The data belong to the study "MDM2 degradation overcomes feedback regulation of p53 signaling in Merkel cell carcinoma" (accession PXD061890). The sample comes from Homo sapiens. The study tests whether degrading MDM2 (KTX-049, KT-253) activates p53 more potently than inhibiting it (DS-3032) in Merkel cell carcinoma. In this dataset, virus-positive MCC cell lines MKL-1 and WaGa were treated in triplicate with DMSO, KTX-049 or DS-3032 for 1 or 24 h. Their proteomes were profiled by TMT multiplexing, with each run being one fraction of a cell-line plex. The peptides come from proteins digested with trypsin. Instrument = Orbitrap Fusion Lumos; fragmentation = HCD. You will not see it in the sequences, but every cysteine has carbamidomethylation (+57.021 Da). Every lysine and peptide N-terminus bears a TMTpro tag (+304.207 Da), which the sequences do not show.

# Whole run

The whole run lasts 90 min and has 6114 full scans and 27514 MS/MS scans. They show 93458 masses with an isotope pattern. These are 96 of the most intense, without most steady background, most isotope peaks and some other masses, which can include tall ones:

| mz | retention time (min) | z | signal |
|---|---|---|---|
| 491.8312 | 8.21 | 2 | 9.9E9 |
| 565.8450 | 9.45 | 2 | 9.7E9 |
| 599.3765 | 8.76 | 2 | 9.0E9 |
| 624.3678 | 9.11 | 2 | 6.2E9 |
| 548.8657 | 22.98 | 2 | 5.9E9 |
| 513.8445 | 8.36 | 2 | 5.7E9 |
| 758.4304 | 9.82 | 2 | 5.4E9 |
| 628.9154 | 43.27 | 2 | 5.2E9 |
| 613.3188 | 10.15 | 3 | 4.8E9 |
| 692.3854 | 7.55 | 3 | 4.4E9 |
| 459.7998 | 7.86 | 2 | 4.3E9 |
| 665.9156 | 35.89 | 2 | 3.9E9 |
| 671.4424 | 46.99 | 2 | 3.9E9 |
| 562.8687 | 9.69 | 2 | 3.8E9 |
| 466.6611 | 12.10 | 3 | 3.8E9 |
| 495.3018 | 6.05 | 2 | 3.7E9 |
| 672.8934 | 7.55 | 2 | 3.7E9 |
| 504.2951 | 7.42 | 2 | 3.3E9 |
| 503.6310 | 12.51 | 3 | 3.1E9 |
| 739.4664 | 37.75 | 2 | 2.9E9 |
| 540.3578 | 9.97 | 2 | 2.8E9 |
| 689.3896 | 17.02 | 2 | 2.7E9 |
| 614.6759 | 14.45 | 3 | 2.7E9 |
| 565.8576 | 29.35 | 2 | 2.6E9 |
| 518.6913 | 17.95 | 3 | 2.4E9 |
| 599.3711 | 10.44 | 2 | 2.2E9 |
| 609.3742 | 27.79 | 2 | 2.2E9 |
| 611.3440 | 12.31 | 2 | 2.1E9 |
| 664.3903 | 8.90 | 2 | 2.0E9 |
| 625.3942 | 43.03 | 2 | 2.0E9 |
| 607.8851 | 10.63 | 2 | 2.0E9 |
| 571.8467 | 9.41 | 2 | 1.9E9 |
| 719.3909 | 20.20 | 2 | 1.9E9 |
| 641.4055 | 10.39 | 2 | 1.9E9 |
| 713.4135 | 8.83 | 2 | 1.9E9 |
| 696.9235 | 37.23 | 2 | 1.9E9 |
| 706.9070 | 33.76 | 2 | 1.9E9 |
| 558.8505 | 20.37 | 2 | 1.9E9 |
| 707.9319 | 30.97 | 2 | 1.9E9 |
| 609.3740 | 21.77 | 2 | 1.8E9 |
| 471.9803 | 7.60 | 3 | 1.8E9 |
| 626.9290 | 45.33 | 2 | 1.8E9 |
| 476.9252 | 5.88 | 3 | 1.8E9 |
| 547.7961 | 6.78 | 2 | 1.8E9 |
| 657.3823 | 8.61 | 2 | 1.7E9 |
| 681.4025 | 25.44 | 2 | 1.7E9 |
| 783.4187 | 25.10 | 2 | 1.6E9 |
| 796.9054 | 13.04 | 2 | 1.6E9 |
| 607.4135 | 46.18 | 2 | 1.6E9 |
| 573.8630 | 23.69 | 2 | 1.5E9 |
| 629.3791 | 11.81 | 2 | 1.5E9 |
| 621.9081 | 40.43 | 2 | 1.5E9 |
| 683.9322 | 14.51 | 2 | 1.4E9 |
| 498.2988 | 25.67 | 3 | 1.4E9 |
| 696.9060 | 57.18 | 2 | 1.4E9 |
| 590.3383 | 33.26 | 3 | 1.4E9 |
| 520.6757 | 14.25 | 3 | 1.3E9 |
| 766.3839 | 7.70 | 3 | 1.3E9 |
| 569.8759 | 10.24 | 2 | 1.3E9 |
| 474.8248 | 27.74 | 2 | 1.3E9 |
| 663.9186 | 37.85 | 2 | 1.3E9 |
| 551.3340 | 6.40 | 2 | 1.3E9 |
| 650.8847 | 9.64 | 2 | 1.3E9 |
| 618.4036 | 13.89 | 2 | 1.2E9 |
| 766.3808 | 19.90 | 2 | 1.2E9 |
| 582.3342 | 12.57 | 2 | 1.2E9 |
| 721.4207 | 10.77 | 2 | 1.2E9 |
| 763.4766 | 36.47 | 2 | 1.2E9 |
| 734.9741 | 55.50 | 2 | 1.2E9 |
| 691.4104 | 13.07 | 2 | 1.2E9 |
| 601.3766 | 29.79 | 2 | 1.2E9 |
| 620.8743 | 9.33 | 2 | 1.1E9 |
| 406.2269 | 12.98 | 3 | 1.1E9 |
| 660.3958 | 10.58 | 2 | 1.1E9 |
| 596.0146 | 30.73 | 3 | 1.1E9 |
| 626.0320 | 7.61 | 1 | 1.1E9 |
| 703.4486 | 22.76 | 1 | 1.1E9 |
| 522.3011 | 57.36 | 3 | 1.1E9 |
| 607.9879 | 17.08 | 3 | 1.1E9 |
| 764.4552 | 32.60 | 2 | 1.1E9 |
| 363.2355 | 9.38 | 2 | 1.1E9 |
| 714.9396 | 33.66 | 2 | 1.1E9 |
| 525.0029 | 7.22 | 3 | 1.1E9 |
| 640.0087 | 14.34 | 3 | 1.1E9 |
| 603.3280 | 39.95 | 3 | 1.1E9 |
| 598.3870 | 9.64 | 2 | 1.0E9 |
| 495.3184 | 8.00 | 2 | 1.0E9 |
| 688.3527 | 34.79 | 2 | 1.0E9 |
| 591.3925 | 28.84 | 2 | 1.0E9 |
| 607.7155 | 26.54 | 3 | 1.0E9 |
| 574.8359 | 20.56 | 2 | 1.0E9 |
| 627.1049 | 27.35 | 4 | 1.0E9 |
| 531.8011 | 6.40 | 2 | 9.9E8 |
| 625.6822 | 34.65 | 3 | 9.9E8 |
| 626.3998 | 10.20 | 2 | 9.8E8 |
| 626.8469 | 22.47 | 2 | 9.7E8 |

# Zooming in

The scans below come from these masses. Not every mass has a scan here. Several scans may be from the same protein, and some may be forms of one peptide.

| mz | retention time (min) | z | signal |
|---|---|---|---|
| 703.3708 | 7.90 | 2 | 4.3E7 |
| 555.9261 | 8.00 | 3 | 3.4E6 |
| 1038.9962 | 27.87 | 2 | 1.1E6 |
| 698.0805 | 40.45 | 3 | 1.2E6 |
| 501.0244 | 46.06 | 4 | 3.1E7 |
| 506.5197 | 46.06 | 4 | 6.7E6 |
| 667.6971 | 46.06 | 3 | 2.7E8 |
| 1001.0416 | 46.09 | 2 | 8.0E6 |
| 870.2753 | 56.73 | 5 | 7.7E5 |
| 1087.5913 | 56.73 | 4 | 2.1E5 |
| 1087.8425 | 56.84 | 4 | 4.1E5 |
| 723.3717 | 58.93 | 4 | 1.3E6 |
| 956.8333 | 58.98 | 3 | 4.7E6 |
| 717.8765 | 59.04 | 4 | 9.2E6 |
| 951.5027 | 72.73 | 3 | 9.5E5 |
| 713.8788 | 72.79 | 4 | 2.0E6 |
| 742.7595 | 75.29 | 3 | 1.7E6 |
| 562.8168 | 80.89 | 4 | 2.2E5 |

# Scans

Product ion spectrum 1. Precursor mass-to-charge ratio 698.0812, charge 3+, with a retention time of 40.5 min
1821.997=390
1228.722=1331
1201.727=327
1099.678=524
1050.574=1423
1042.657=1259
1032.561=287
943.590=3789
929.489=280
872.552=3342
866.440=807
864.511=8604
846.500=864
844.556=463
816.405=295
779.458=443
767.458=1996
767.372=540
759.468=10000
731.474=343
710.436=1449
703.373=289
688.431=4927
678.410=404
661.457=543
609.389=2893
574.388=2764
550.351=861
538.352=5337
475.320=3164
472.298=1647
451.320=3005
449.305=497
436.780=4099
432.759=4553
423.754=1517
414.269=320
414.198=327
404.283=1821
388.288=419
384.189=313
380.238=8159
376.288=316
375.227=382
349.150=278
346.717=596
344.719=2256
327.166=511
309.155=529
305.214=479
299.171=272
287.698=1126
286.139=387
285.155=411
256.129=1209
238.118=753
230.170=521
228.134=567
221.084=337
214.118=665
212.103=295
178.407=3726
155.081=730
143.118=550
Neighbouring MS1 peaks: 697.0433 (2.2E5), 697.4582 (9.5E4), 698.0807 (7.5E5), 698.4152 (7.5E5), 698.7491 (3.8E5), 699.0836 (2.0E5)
Peak annotations:
  759.468 b5+
  864.511 y6+
  538.352 y2+
  688.431 b4+
  432.759 y6++
  943.590 b7+
  872.552 b6+
  475.320 b2+
  451.320 y1+
  609.389 y3+
  574.388 b3+
  767.458 y5+
  404.283 b1+
  423.754 y6-H2O++
  710.436 y4+
  1050.574 y8+
  1228.722 b10+
  1042.657 b8+
  256.129 internal-PGT
  846.500 y6-H2O+
  238.118 internal-PGT-H2O
  155.081 internal-PG
  214.118 internal-VN
  346.717 y4-H2O++
  228.134 internal-AVG
  1099.678 b9+
  327.166 internal-PGTA
  305.214 cleaved tag
  844.556 a6+
  285.155 internal-AVN
  286.139 internal-VGE
  375.227 y5-H2O++
  731.474 a5+
  414.198 internal-PGTAS
  376.288 a1+
  1032.561 y8-H2O+
  299.171 internal-NAL
Leading candidate: VAVNALAVGEPGTASK
Confidence: confident
From: E1A-binding protein p400 (EP400, Q96L91)

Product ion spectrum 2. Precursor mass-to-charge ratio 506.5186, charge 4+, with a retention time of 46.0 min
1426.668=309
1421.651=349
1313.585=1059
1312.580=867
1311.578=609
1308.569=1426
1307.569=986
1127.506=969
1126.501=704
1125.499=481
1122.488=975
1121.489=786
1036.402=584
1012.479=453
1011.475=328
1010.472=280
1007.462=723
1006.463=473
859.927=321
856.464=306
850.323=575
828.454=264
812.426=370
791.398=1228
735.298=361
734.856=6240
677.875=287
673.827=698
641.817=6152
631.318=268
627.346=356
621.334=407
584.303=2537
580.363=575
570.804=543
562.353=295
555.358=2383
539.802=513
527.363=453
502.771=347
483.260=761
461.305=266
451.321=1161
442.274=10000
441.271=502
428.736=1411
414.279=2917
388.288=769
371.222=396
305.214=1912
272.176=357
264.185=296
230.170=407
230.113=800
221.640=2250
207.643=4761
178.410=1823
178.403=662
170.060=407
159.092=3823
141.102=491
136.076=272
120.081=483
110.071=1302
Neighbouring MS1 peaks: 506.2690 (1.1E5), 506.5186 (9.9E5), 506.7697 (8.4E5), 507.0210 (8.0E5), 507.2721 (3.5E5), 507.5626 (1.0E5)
Peak annotations: no assignments
Leading candidate: no peptide assigned

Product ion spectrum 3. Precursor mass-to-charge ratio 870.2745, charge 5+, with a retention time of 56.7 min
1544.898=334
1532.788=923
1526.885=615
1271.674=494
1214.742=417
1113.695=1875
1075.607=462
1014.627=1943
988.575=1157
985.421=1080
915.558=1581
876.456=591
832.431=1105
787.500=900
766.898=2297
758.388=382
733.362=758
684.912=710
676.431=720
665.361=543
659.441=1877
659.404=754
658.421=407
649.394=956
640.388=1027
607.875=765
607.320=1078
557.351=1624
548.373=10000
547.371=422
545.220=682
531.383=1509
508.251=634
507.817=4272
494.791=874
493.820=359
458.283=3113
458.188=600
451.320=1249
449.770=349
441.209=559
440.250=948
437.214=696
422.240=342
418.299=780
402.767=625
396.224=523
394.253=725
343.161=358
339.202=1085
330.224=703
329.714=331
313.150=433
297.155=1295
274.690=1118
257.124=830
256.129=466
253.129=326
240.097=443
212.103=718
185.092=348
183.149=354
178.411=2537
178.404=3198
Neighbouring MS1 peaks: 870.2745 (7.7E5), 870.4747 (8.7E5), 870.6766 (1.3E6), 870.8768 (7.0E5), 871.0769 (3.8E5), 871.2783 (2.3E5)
Peak annotations:
  548.373 y2+
  766.898 y12++
  1014.627 b6+
  659.441 b3+
  1113.695 b7+
  915.558 b5+
  531.383 b2+
  297.155 internal-PAQ
  451.320 y1+
  988.575 y6+
  274.690 y2++
  339.202 internal-PLQ
  607.320 internal-PNPAQV
  440.250 internal-PLQT
  1532.788 y12+
  787.500 b4+
  494.791 y6++
  257.124 internal-QQ
  418.299 b1+
  659.404 y3-NH3+
  676.431 y3+
  212.103 internal-PN
  437.214 internal-PGAPN
  545.220 internal-PASSDS
  508.251 internal-PNPAQ
  1526.885 b12-H2O+
  458.188 internal-PASSD
  441.209 internal-PSQQ
  396.224 internal-PAQV
  256.129 internal-SAP
  1075.607 y7+
  313.150 internal-PSQ
  1214.742 b8+
  658.421 y3-H2O+
  758.388 y12-NH3++
  343.161 internal-PASS
  185.092 internal-SP
  1544.898 b12+
Leading candidate: LIQQQVVTTASAPLQTPGAPNPAQVPASSDSPSQQPK
Confidence: probable
From: E1A-binding protein p400 (EP400, Q96L91)

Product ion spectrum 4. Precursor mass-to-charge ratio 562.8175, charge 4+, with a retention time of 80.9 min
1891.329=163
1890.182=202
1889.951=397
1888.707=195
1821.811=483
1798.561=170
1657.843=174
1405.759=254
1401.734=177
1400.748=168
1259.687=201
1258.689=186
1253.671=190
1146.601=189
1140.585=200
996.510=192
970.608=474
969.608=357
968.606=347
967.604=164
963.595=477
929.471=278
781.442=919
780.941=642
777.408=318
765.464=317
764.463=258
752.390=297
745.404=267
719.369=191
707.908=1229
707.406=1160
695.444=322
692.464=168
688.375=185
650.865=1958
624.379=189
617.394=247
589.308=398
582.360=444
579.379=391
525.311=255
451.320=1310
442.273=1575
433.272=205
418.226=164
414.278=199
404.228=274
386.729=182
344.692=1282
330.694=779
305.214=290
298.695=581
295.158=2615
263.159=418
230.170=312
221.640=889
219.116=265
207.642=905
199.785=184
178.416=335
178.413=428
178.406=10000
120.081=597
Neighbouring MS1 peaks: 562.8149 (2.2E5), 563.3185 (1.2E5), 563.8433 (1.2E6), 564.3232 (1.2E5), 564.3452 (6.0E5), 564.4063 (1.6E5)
Peak annotations:
  295.158 b2++
  650.865 y10++
  442.273 b1+
  451.320 y1+
  344.692 b3++
  707.908 y11++ M+1
  707.406 y11++
  781.442 y12++ M+1
  221.640 b1++
  780.941 y12++
  120.081 imm. F
  582.360 y2+
  589.308 b2+
  695.444 y3+
  777.408 b12++
  305.214 cleaved tag
  525.311 b2-CH4SO+
  414.278 a1+
  624.379 b3-CH4SO+
  688.375 b3+
  418.226 b4++
Leading candidate: HM[+15.9949]VFLGGAVLADIMK plus a sodium ion in place of a proton (+21.982 Da), site not determined
Confidence: probable
From: Actin-related protein 2 (ACTR2, P61160)

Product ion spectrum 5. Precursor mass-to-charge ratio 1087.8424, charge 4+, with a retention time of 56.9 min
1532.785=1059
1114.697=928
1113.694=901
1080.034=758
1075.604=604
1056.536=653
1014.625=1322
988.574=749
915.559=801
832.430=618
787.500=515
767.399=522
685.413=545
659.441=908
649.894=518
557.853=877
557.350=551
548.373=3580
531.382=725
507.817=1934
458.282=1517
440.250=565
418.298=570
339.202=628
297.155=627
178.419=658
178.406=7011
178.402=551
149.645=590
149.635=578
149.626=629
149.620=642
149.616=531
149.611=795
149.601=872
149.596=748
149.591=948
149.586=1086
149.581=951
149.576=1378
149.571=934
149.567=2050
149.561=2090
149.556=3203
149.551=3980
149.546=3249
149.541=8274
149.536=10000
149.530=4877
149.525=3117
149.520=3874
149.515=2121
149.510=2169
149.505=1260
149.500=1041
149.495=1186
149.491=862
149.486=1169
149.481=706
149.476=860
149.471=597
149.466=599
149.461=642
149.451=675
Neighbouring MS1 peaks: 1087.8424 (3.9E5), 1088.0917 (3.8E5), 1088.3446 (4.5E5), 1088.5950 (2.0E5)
Peak annotations:
  548.373 y2+
  1014.625 b6+
  1532.785 y12+
  1114.697 b7+ M+1
  659.441 b3+
  1113.694 b7+
  915.559 b5+
  988.574 y6+
  531.382 b2+
  1075.604 y7+
  418.298 b1+
  787.500 b4+
Leading candidate: LIQQQVVTTASAPLQTPGAPNPAQVPASSDSPSQQPK via the M+1 peak
Confidence: probable
From: E1A-binding protein p400 (EP400, Q96L91)

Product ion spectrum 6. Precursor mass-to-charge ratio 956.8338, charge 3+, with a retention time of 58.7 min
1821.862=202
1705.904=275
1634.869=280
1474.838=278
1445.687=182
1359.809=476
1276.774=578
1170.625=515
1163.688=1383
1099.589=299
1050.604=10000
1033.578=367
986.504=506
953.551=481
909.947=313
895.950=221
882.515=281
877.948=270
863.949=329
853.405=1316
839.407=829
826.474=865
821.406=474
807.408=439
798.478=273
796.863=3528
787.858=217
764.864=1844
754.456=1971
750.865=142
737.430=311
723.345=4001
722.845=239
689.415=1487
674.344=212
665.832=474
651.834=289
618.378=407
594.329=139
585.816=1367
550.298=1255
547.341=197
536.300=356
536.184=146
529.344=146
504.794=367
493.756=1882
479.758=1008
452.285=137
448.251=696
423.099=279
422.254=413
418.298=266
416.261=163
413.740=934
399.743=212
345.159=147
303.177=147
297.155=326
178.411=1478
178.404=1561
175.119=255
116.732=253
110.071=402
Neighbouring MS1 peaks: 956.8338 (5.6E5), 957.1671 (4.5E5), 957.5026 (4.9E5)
Peak annotations:
  1050.604 y9+
  723.345 b10++
  796.863 b11++
  754.456 y6+
  493.756 b6++
  689.415 b4+
  1163.688 y10+
  585.816 b8++
  853.405 b12++
  550.298 b7++
  413.740 b5++
  826.474 b5+
  1276.774 y11+
  1170.625 b8+
  986.504 b6+
  953.551 y8+
  1359.809 y12-CH4SO+
  665.832 b9++
  618.378 b3+
  110.071 imm. H
  1033.578 y9-NH3+
  297.155 internal-PAQ
  909.947 b13++
  737.430 y6-NH3+
  1099.589 b7+
  882.515 y7+
  1634.869 y14-CH4SO+
  423.099 internal-CDM[+15.9949]
  1474.838 y13-CH4SO+
  1705.904 y15-CH4SO+
  798.478 a5+
  418.298 b1+
  175.119 y1+
  787.858 b11-H2O++
  547.341 b2+
  1445.687 b10+
  416.261 y3+
  303.177 y2+
  345.159 internal-CLA
  536.184 internal-CDM[+15.9949]L
  529.344 y4+
  452.285 internal-PQLL
Leading candidate: IEAAHCLACDM[+15.9949]LIPAQPQLLQR
Confidence: confident
From: A-kinase anchor protein 8 (AKAP8, O43823)

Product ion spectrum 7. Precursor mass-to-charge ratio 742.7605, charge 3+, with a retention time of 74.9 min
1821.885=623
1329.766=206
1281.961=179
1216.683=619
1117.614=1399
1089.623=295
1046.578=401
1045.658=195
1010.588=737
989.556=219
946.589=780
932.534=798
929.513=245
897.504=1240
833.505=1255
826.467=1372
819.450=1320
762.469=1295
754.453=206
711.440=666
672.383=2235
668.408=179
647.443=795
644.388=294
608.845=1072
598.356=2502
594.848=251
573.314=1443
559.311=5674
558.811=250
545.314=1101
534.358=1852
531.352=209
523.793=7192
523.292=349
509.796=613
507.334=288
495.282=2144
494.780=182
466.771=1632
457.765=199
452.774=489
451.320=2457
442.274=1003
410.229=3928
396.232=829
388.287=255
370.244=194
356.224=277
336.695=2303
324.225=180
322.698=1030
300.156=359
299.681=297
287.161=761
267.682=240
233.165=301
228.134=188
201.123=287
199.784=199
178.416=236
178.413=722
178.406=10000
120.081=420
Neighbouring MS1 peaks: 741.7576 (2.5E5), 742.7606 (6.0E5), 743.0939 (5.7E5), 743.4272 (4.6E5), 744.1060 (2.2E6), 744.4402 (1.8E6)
Peak annotations:
  523.793 b7++
  559.311 b8++
  410.229 b4++
  598.356 y2+
  451.320 y1+
  336.695 b3++
  672.383 b3+
  495.282 b6++
  534.358 y2-CH4SO+
  466.771 b5++
  573.314 b2+
  1117.614 b8+
  826.467 y4+
  819.450 b4+
  762.469 y4-CH4SO+
  833.505 y5-CH4SO+
  897.504 y5+
  545.314 a2+
  608.845 b9++
  442.274 b1+
  932.534 b5+
  647.443 y3-CH4SO+
  946.589 y6-CH4SO+
  287.161 b2++
  1010.588 y6+
  711.440 y3+
  1216.683 b9+
  120.081 imm. F
  1046.578 b7+
  300.156 internal-LAD
  299.681 y2++
  1089.623 a8+
  644.388 a3+
  356.224 y3++
  267.682 y2-CH4SO++
  989.556 b6+
  1329.766 b10+
  457.765 b5-H2O++
  1045.658 y7-CH4SO+
  228.134 internal-LGG
  324.225 y3-CH4SO++
Leading candidate: HMVFLGGAVLADIM[+15.9949]K
Confidence: confident
From: Actin-related protein 2 (ACTR2, P61160)

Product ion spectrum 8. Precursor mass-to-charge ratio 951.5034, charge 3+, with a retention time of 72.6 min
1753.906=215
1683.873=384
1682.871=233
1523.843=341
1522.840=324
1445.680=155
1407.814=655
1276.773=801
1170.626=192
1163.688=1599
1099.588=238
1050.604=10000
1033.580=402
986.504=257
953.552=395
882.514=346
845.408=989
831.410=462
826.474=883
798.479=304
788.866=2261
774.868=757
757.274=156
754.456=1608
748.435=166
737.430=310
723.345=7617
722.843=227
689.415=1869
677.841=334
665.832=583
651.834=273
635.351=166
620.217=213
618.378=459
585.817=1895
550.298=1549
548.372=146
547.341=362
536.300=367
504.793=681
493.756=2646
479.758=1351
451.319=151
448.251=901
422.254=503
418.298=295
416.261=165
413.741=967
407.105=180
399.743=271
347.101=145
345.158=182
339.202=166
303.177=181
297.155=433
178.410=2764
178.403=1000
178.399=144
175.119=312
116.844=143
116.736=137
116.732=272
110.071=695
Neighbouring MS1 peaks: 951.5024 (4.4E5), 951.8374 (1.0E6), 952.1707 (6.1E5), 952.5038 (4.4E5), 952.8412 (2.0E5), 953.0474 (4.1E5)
Compared with scan 6, this peptide measures about 15.99 Da lighter. Recurring here: scan 6's y2+, y3+, y6+, y7+, y8+, y9+, y10+ and y11+. Moved by the same mass, divided by the ion's charge: scan 6's b11++ to 788.866, b12++ to 845.408.
Peak annotations:
  1050.604 y9+
  723.345 b10++
  493.756 b6++
  788.866 b11++
  585.817 b8++
  689.415 b4+
  754.456 y6+
  1163.688 y10+
  550.298 b7++
  845.408 b12++
  413.741 b5++
  826.474 b5+
  1276.773 y11+
  110.071 imm. H
  1407.814 y12+
  665.832 b9++
  618.378 b3+
  297.155 internal-PAQ
  1033.580 y9-NH3+
  953.552 y8+
  1683.873 y14+ M+1
  547.341 b2+
  882.514 y7+
  1523.843 y13+ M+1
  1522.840 y13+
  175.119 y1+
  737.430 y6-NH3+
  798.479 a5+
  418.298 b1+
  986.504 b6+
  1099.588 b7+
  1682.871 y14+
  1753.906 y15+
  1170.626 b8+
  345.158 internal-CLA
  303.177 y2+
  407.105 internal-CDM
  339.202 internal-PQL
  635.351 internal-PAQPQL
  416.261 y3+
  1445.680 b10+
  347.101 internal-ACD
Leading candidate: IEAAHCLACDMLIPAQPQLLQR
Confidence: confident
From: A-kinase anchor protein 8 (AKAP8, O43823)

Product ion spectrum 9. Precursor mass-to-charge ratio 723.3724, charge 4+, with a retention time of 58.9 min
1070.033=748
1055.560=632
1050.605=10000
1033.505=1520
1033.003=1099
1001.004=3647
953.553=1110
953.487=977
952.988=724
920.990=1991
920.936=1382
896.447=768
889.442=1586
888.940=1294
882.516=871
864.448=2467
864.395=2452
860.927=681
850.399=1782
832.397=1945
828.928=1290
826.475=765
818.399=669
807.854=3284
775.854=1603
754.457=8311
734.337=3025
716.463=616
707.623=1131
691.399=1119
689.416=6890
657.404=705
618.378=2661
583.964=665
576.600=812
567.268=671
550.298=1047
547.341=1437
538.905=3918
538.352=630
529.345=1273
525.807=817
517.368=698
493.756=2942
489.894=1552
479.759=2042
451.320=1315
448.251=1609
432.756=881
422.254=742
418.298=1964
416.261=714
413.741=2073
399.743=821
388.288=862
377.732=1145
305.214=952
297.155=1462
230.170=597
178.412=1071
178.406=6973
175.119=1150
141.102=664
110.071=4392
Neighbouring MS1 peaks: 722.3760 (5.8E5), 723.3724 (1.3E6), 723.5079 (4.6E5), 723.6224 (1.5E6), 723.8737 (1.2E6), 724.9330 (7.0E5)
Relative to scan 6, this peptide measures about 21.98 Da heavier. Recurring here: scan 6's b7++, y1+, y3+, y4+, y6+, y7+, y8+ and y9+. Moved by the same mass, divided by the ion's charge: that scan's b10++ to 734.337, b11++ to 807.854, b12++ to 864.395, b13++ to 920.936.
Peak annotations:
  1050.605 y9+
  754.457 y6+
  689.416 b4+
  110.071 imm. H
  1001.004 y17-CH4SO++
  807.854 b11++
  734.337 b10++
  493.756 b6++
  618.378 b3+
  864.448 y15-CH4SO++
  864.395 b12++
  413.741 b5++
  920.990 y16-CH4SO++
  418.298 b1+
  1033.505 y17++ M+1
  297.155 internal-PAQ
  547.341 b2+
  920.936 b13++
  828.928 y14-CH4SO++
  529.345 y4+
  175.119 y1+
  377.732 y6++
  953.553 y8+
  1033.003 y17++
  550.298 b7++
  953.487 y16++ M+1
  305.214 cleaved tag
  882.516 y7+
  525.807 y9++
  896.447 y15++
  826.475 b5+
  952.988 y16++
  416.261 y3+
  657.404 y5+
  860.927 y14++
Leading candidate: IEAAHCLACDM[+15.9949]LIPAQPQLLQR with a sodium ion in place of a proton (+21.982 Da); the site is not settled
Confidence: probable
From: A-kinase anchor protein 8 (AKAP8, O43823)

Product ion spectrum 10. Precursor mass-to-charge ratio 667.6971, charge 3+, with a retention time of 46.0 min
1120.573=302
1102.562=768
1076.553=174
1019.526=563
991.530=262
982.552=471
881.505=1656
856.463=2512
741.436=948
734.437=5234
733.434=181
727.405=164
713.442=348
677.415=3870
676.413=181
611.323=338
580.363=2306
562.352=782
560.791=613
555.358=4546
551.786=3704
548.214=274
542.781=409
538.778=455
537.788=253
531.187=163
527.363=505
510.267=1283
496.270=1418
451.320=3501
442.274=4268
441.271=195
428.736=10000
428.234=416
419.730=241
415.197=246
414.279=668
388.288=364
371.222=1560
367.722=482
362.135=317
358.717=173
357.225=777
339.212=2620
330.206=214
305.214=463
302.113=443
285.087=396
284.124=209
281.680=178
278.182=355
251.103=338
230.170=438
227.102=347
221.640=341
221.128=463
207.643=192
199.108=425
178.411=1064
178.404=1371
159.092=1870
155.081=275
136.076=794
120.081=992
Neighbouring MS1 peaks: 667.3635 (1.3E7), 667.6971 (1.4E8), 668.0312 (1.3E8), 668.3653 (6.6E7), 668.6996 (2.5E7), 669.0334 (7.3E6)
Peak annotations:
  428.736 b4++
  734.437 y4+
  555.358 b2+
  442.274 b1+
  677.415 y3+
  551.786 b6-H2O++
  451.320 y1+
  339.212 y3++
  856.463 b4+
  580.363 y2+
  159.092 imm. W
  881.505 y5+
  371.222 b3++
  510.267 b5++
  120.081 imm. F
  741.436 b3+
  136.076 imm. Y
  562.352 y2-H2O+
  1102.562 b6-H2O+
  414.279 a1+
  560.791 b6++
  1019.526 b5+
  527.363 a2+
  367.722 y4++
  982.552 y6+
  305.214 cleaved tag
  302.113 internal-WD
  199.108 internal-PE-CO
  278.182 b2++
  713.442 a3+
  227.102 internal-PE
  221.640 b1++
  1120.573 b6+
  155.081 internal-GP
  991.530 a5+
  415.197 internal-LWD
  419.730 b4-H2O++
  330.206 y3-H2O++
  284.124 internal-GPE
  281.680 y2-H2O++
  358.717 y4-H2O++
Leading candidate: HLWDYTFGPEK
Confidence: confident
From: Actin-related protein 2 (ACTR2, P61160)

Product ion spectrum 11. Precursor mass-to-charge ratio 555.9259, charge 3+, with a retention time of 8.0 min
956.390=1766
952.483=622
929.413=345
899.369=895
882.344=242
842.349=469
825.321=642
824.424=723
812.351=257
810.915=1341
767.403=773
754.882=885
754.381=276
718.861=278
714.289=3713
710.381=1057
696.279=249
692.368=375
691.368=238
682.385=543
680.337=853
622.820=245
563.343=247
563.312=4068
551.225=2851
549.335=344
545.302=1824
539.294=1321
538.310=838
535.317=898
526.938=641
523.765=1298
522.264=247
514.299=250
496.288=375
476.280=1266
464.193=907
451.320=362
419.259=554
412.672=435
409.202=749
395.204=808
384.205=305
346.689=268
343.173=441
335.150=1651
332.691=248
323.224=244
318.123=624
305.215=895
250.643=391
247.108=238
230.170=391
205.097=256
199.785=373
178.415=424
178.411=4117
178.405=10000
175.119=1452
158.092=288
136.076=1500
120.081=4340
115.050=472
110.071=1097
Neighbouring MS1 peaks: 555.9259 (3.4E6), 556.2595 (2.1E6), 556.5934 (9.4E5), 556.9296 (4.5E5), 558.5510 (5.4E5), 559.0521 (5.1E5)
Peak annotations:
  120.081 imm. F
  563.312 b3+
  714.289 y5+
  551.225 y4+
  545.302 b3-H2O+
  956.390 y8+
  335.150 y2+
  136.076 imm. Y
  175.119 y1+
  476.280 b2+
  710.381 b4+
  464.193 y3+
  535.317 a3+
  305.215 cleaved tag
  899.369 y7+
  767.403 b5+
  824.424 b6+
  825.321 y6-NH3+
  318.123 y2-NH3+
  952.483 b7+
  419.259 b1+
  682.385 a4+
  115.050 internal-GG
  842.349 y6+
  412.672 y6-H2O++
  692.368 b4-H2O+
  158.092 y1-NH3+
  205.097 internal-FG
  696.279 y5-H2O+
  882.344 y7-NH3+
Leading candidate: NGSFGGQYSECR
Confidence: confident
From: A-kinase anchor protein 8 (AKAP8, O43823)

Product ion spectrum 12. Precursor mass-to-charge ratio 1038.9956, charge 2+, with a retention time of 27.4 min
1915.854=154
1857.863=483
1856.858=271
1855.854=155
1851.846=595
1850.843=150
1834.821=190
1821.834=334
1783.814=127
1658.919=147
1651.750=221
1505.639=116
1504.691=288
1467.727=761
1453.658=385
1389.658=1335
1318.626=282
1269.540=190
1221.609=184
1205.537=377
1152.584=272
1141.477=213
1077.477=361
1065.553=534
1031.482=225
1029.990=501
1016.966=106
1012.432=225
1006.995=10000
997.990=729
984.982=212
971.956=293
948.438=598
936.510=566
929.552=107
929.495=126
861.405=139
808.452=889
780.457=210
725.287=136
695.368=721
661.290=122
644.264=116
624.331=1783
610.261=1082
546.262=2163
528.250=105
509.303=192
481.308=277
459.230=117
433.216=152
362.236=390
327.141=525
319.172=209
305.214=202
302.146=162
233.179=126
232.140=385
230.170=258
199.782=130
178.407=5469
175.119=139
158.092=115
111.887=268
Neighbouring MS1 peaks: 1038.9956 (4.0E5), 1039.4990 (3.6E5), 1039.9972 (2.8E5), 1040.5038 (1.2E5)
Peak annotations:
  1006.995 precursor-CH4SO++
  546.262 y6-CH4SO+
  624.331 b3+
  1389.658 y14-CH4SO+
  610.261 y6+
  808.452 b5+
  1467.727 b11+
  695.368 b4+
  948.438 y10-CH4SO+
  936.510 b6+
  1065.553 b7+
  1029.990 precursor-H2O++
  362.236 b1+
  1453.658 y14+
  232.140 y2+
  1205.537 y12-CH4SO+
  1077.477 y11-CH4SO+
  1504.691 y15-CH4SO+
  1318.626 y13-CH4SO+
  481.308 a2+
  1152.584 b8+
  1012.432 y10+
  1651.750 y16-CH4SO+
  1141.477 y11+
  780.457 a5+
  319.172 y3+
  305.214 cleaved tag
  509.303 b2+
  1269.540 y12+
  1221.609 b9-H2O+
  302.146 y3-NH3+
  861.405 y9-CH4SO+
  175.119 y1+
  725.287 y7+
  661.290 y7-CH4SO+
  459.230 y5-CH4SO+
  158.092 y1-NH3+
Leading candidate: GFDALQESSLDSGM[+15.9949]SGR
Confidence: confident
From: E1A-binding protein p400 (EP400, Q96L91)

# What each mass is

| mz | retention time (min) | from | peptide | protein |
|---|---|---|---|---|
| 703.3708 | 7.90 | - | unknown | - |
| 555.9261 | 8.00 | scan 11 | NGSFGGQYSECR | AKAP8 |
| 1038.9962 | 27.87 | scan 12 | GFDALQESSLDSGM[+15.9949]SGR | EP400 |
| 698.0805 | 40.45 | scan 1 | VAVNALAVGEPGTASK | EP400 |
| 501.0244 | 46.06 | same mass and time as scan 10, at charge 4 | HLWDYTFGPEK | ACTR2 |
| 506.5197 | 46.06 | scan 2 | unknown | - |
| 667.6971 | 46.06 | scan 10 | HLWDYTFGPEK | ACTR2 |
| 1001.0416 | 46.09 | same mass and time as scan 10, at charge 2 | HLWDYTFGPEK | ACTR2 |
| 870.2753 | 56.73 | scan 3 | LIQQQVVTTASAPLQTPGAPNPAQVPASSDSPSQQPK | EP400 |
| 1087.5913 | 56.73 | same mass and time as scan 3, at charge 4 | LIQQQVVTTASAPLQTPGAPNPAQVPASSDSPSQQPK | EP400 |
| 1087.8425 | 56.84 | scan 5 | LIQQQVVTTASAPLQTPGAPNPAQVPASSDSPSQQPK via the M+1 peak | EP400 |
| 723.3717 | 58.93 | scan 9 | IEAAHCLACDM[+15.9949]LIPAQPQLLQR plus a sodium ion in place of a proton (+21.982 Da), site not determined | AKAP8 |
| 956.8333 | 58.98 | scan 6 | IEAAHCLACDM[+15.9949]LIPAQPQLLQR | AKAP8 |
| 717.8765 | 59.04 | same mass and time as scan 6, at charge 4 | IEAAHCLACDM[+15.9949]LIPAQPQLLQR | AKAP8 |
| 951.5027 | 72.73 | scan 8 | IEAAHCLACDMLIPAQPQLLQR | AKAP8 |
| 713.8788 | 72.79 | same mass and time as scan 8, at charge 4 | IEAAHCLACDMLIPAQPQLLQR | AKAP8 |
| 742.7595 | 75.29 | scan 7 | HMVFLGGAVLADIM[+15.9949]K | ACTR2 |
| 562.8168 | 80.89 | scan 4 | HM[+15.9949]VFLGGAVLADIMK, carrying a sodium ion in place of a proton (+21.982 Da) at an undetermined site | ACTR2 |

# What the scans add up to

- Scans 1, 3, 5 and 12: 3 peptides of E1A-binding protein p400 (EP400, Q96L91). These scans cover residues 920-936, 1714-1729 and 3104-3140 of its 3159 residues.
- Scans 4, 7 and 10: 2 peptides of Actin-related protein 2 (ACTR2, P61160). These scans cover residues 87-97 and 352-366 of its 394 residues.
- Scans 6, 8, 9 and 11: 2 peptides of A-kinase anchor protein 8 (AKAP8, O43823). These scans cover residues 163-174 and 476-497 of its 692 residues.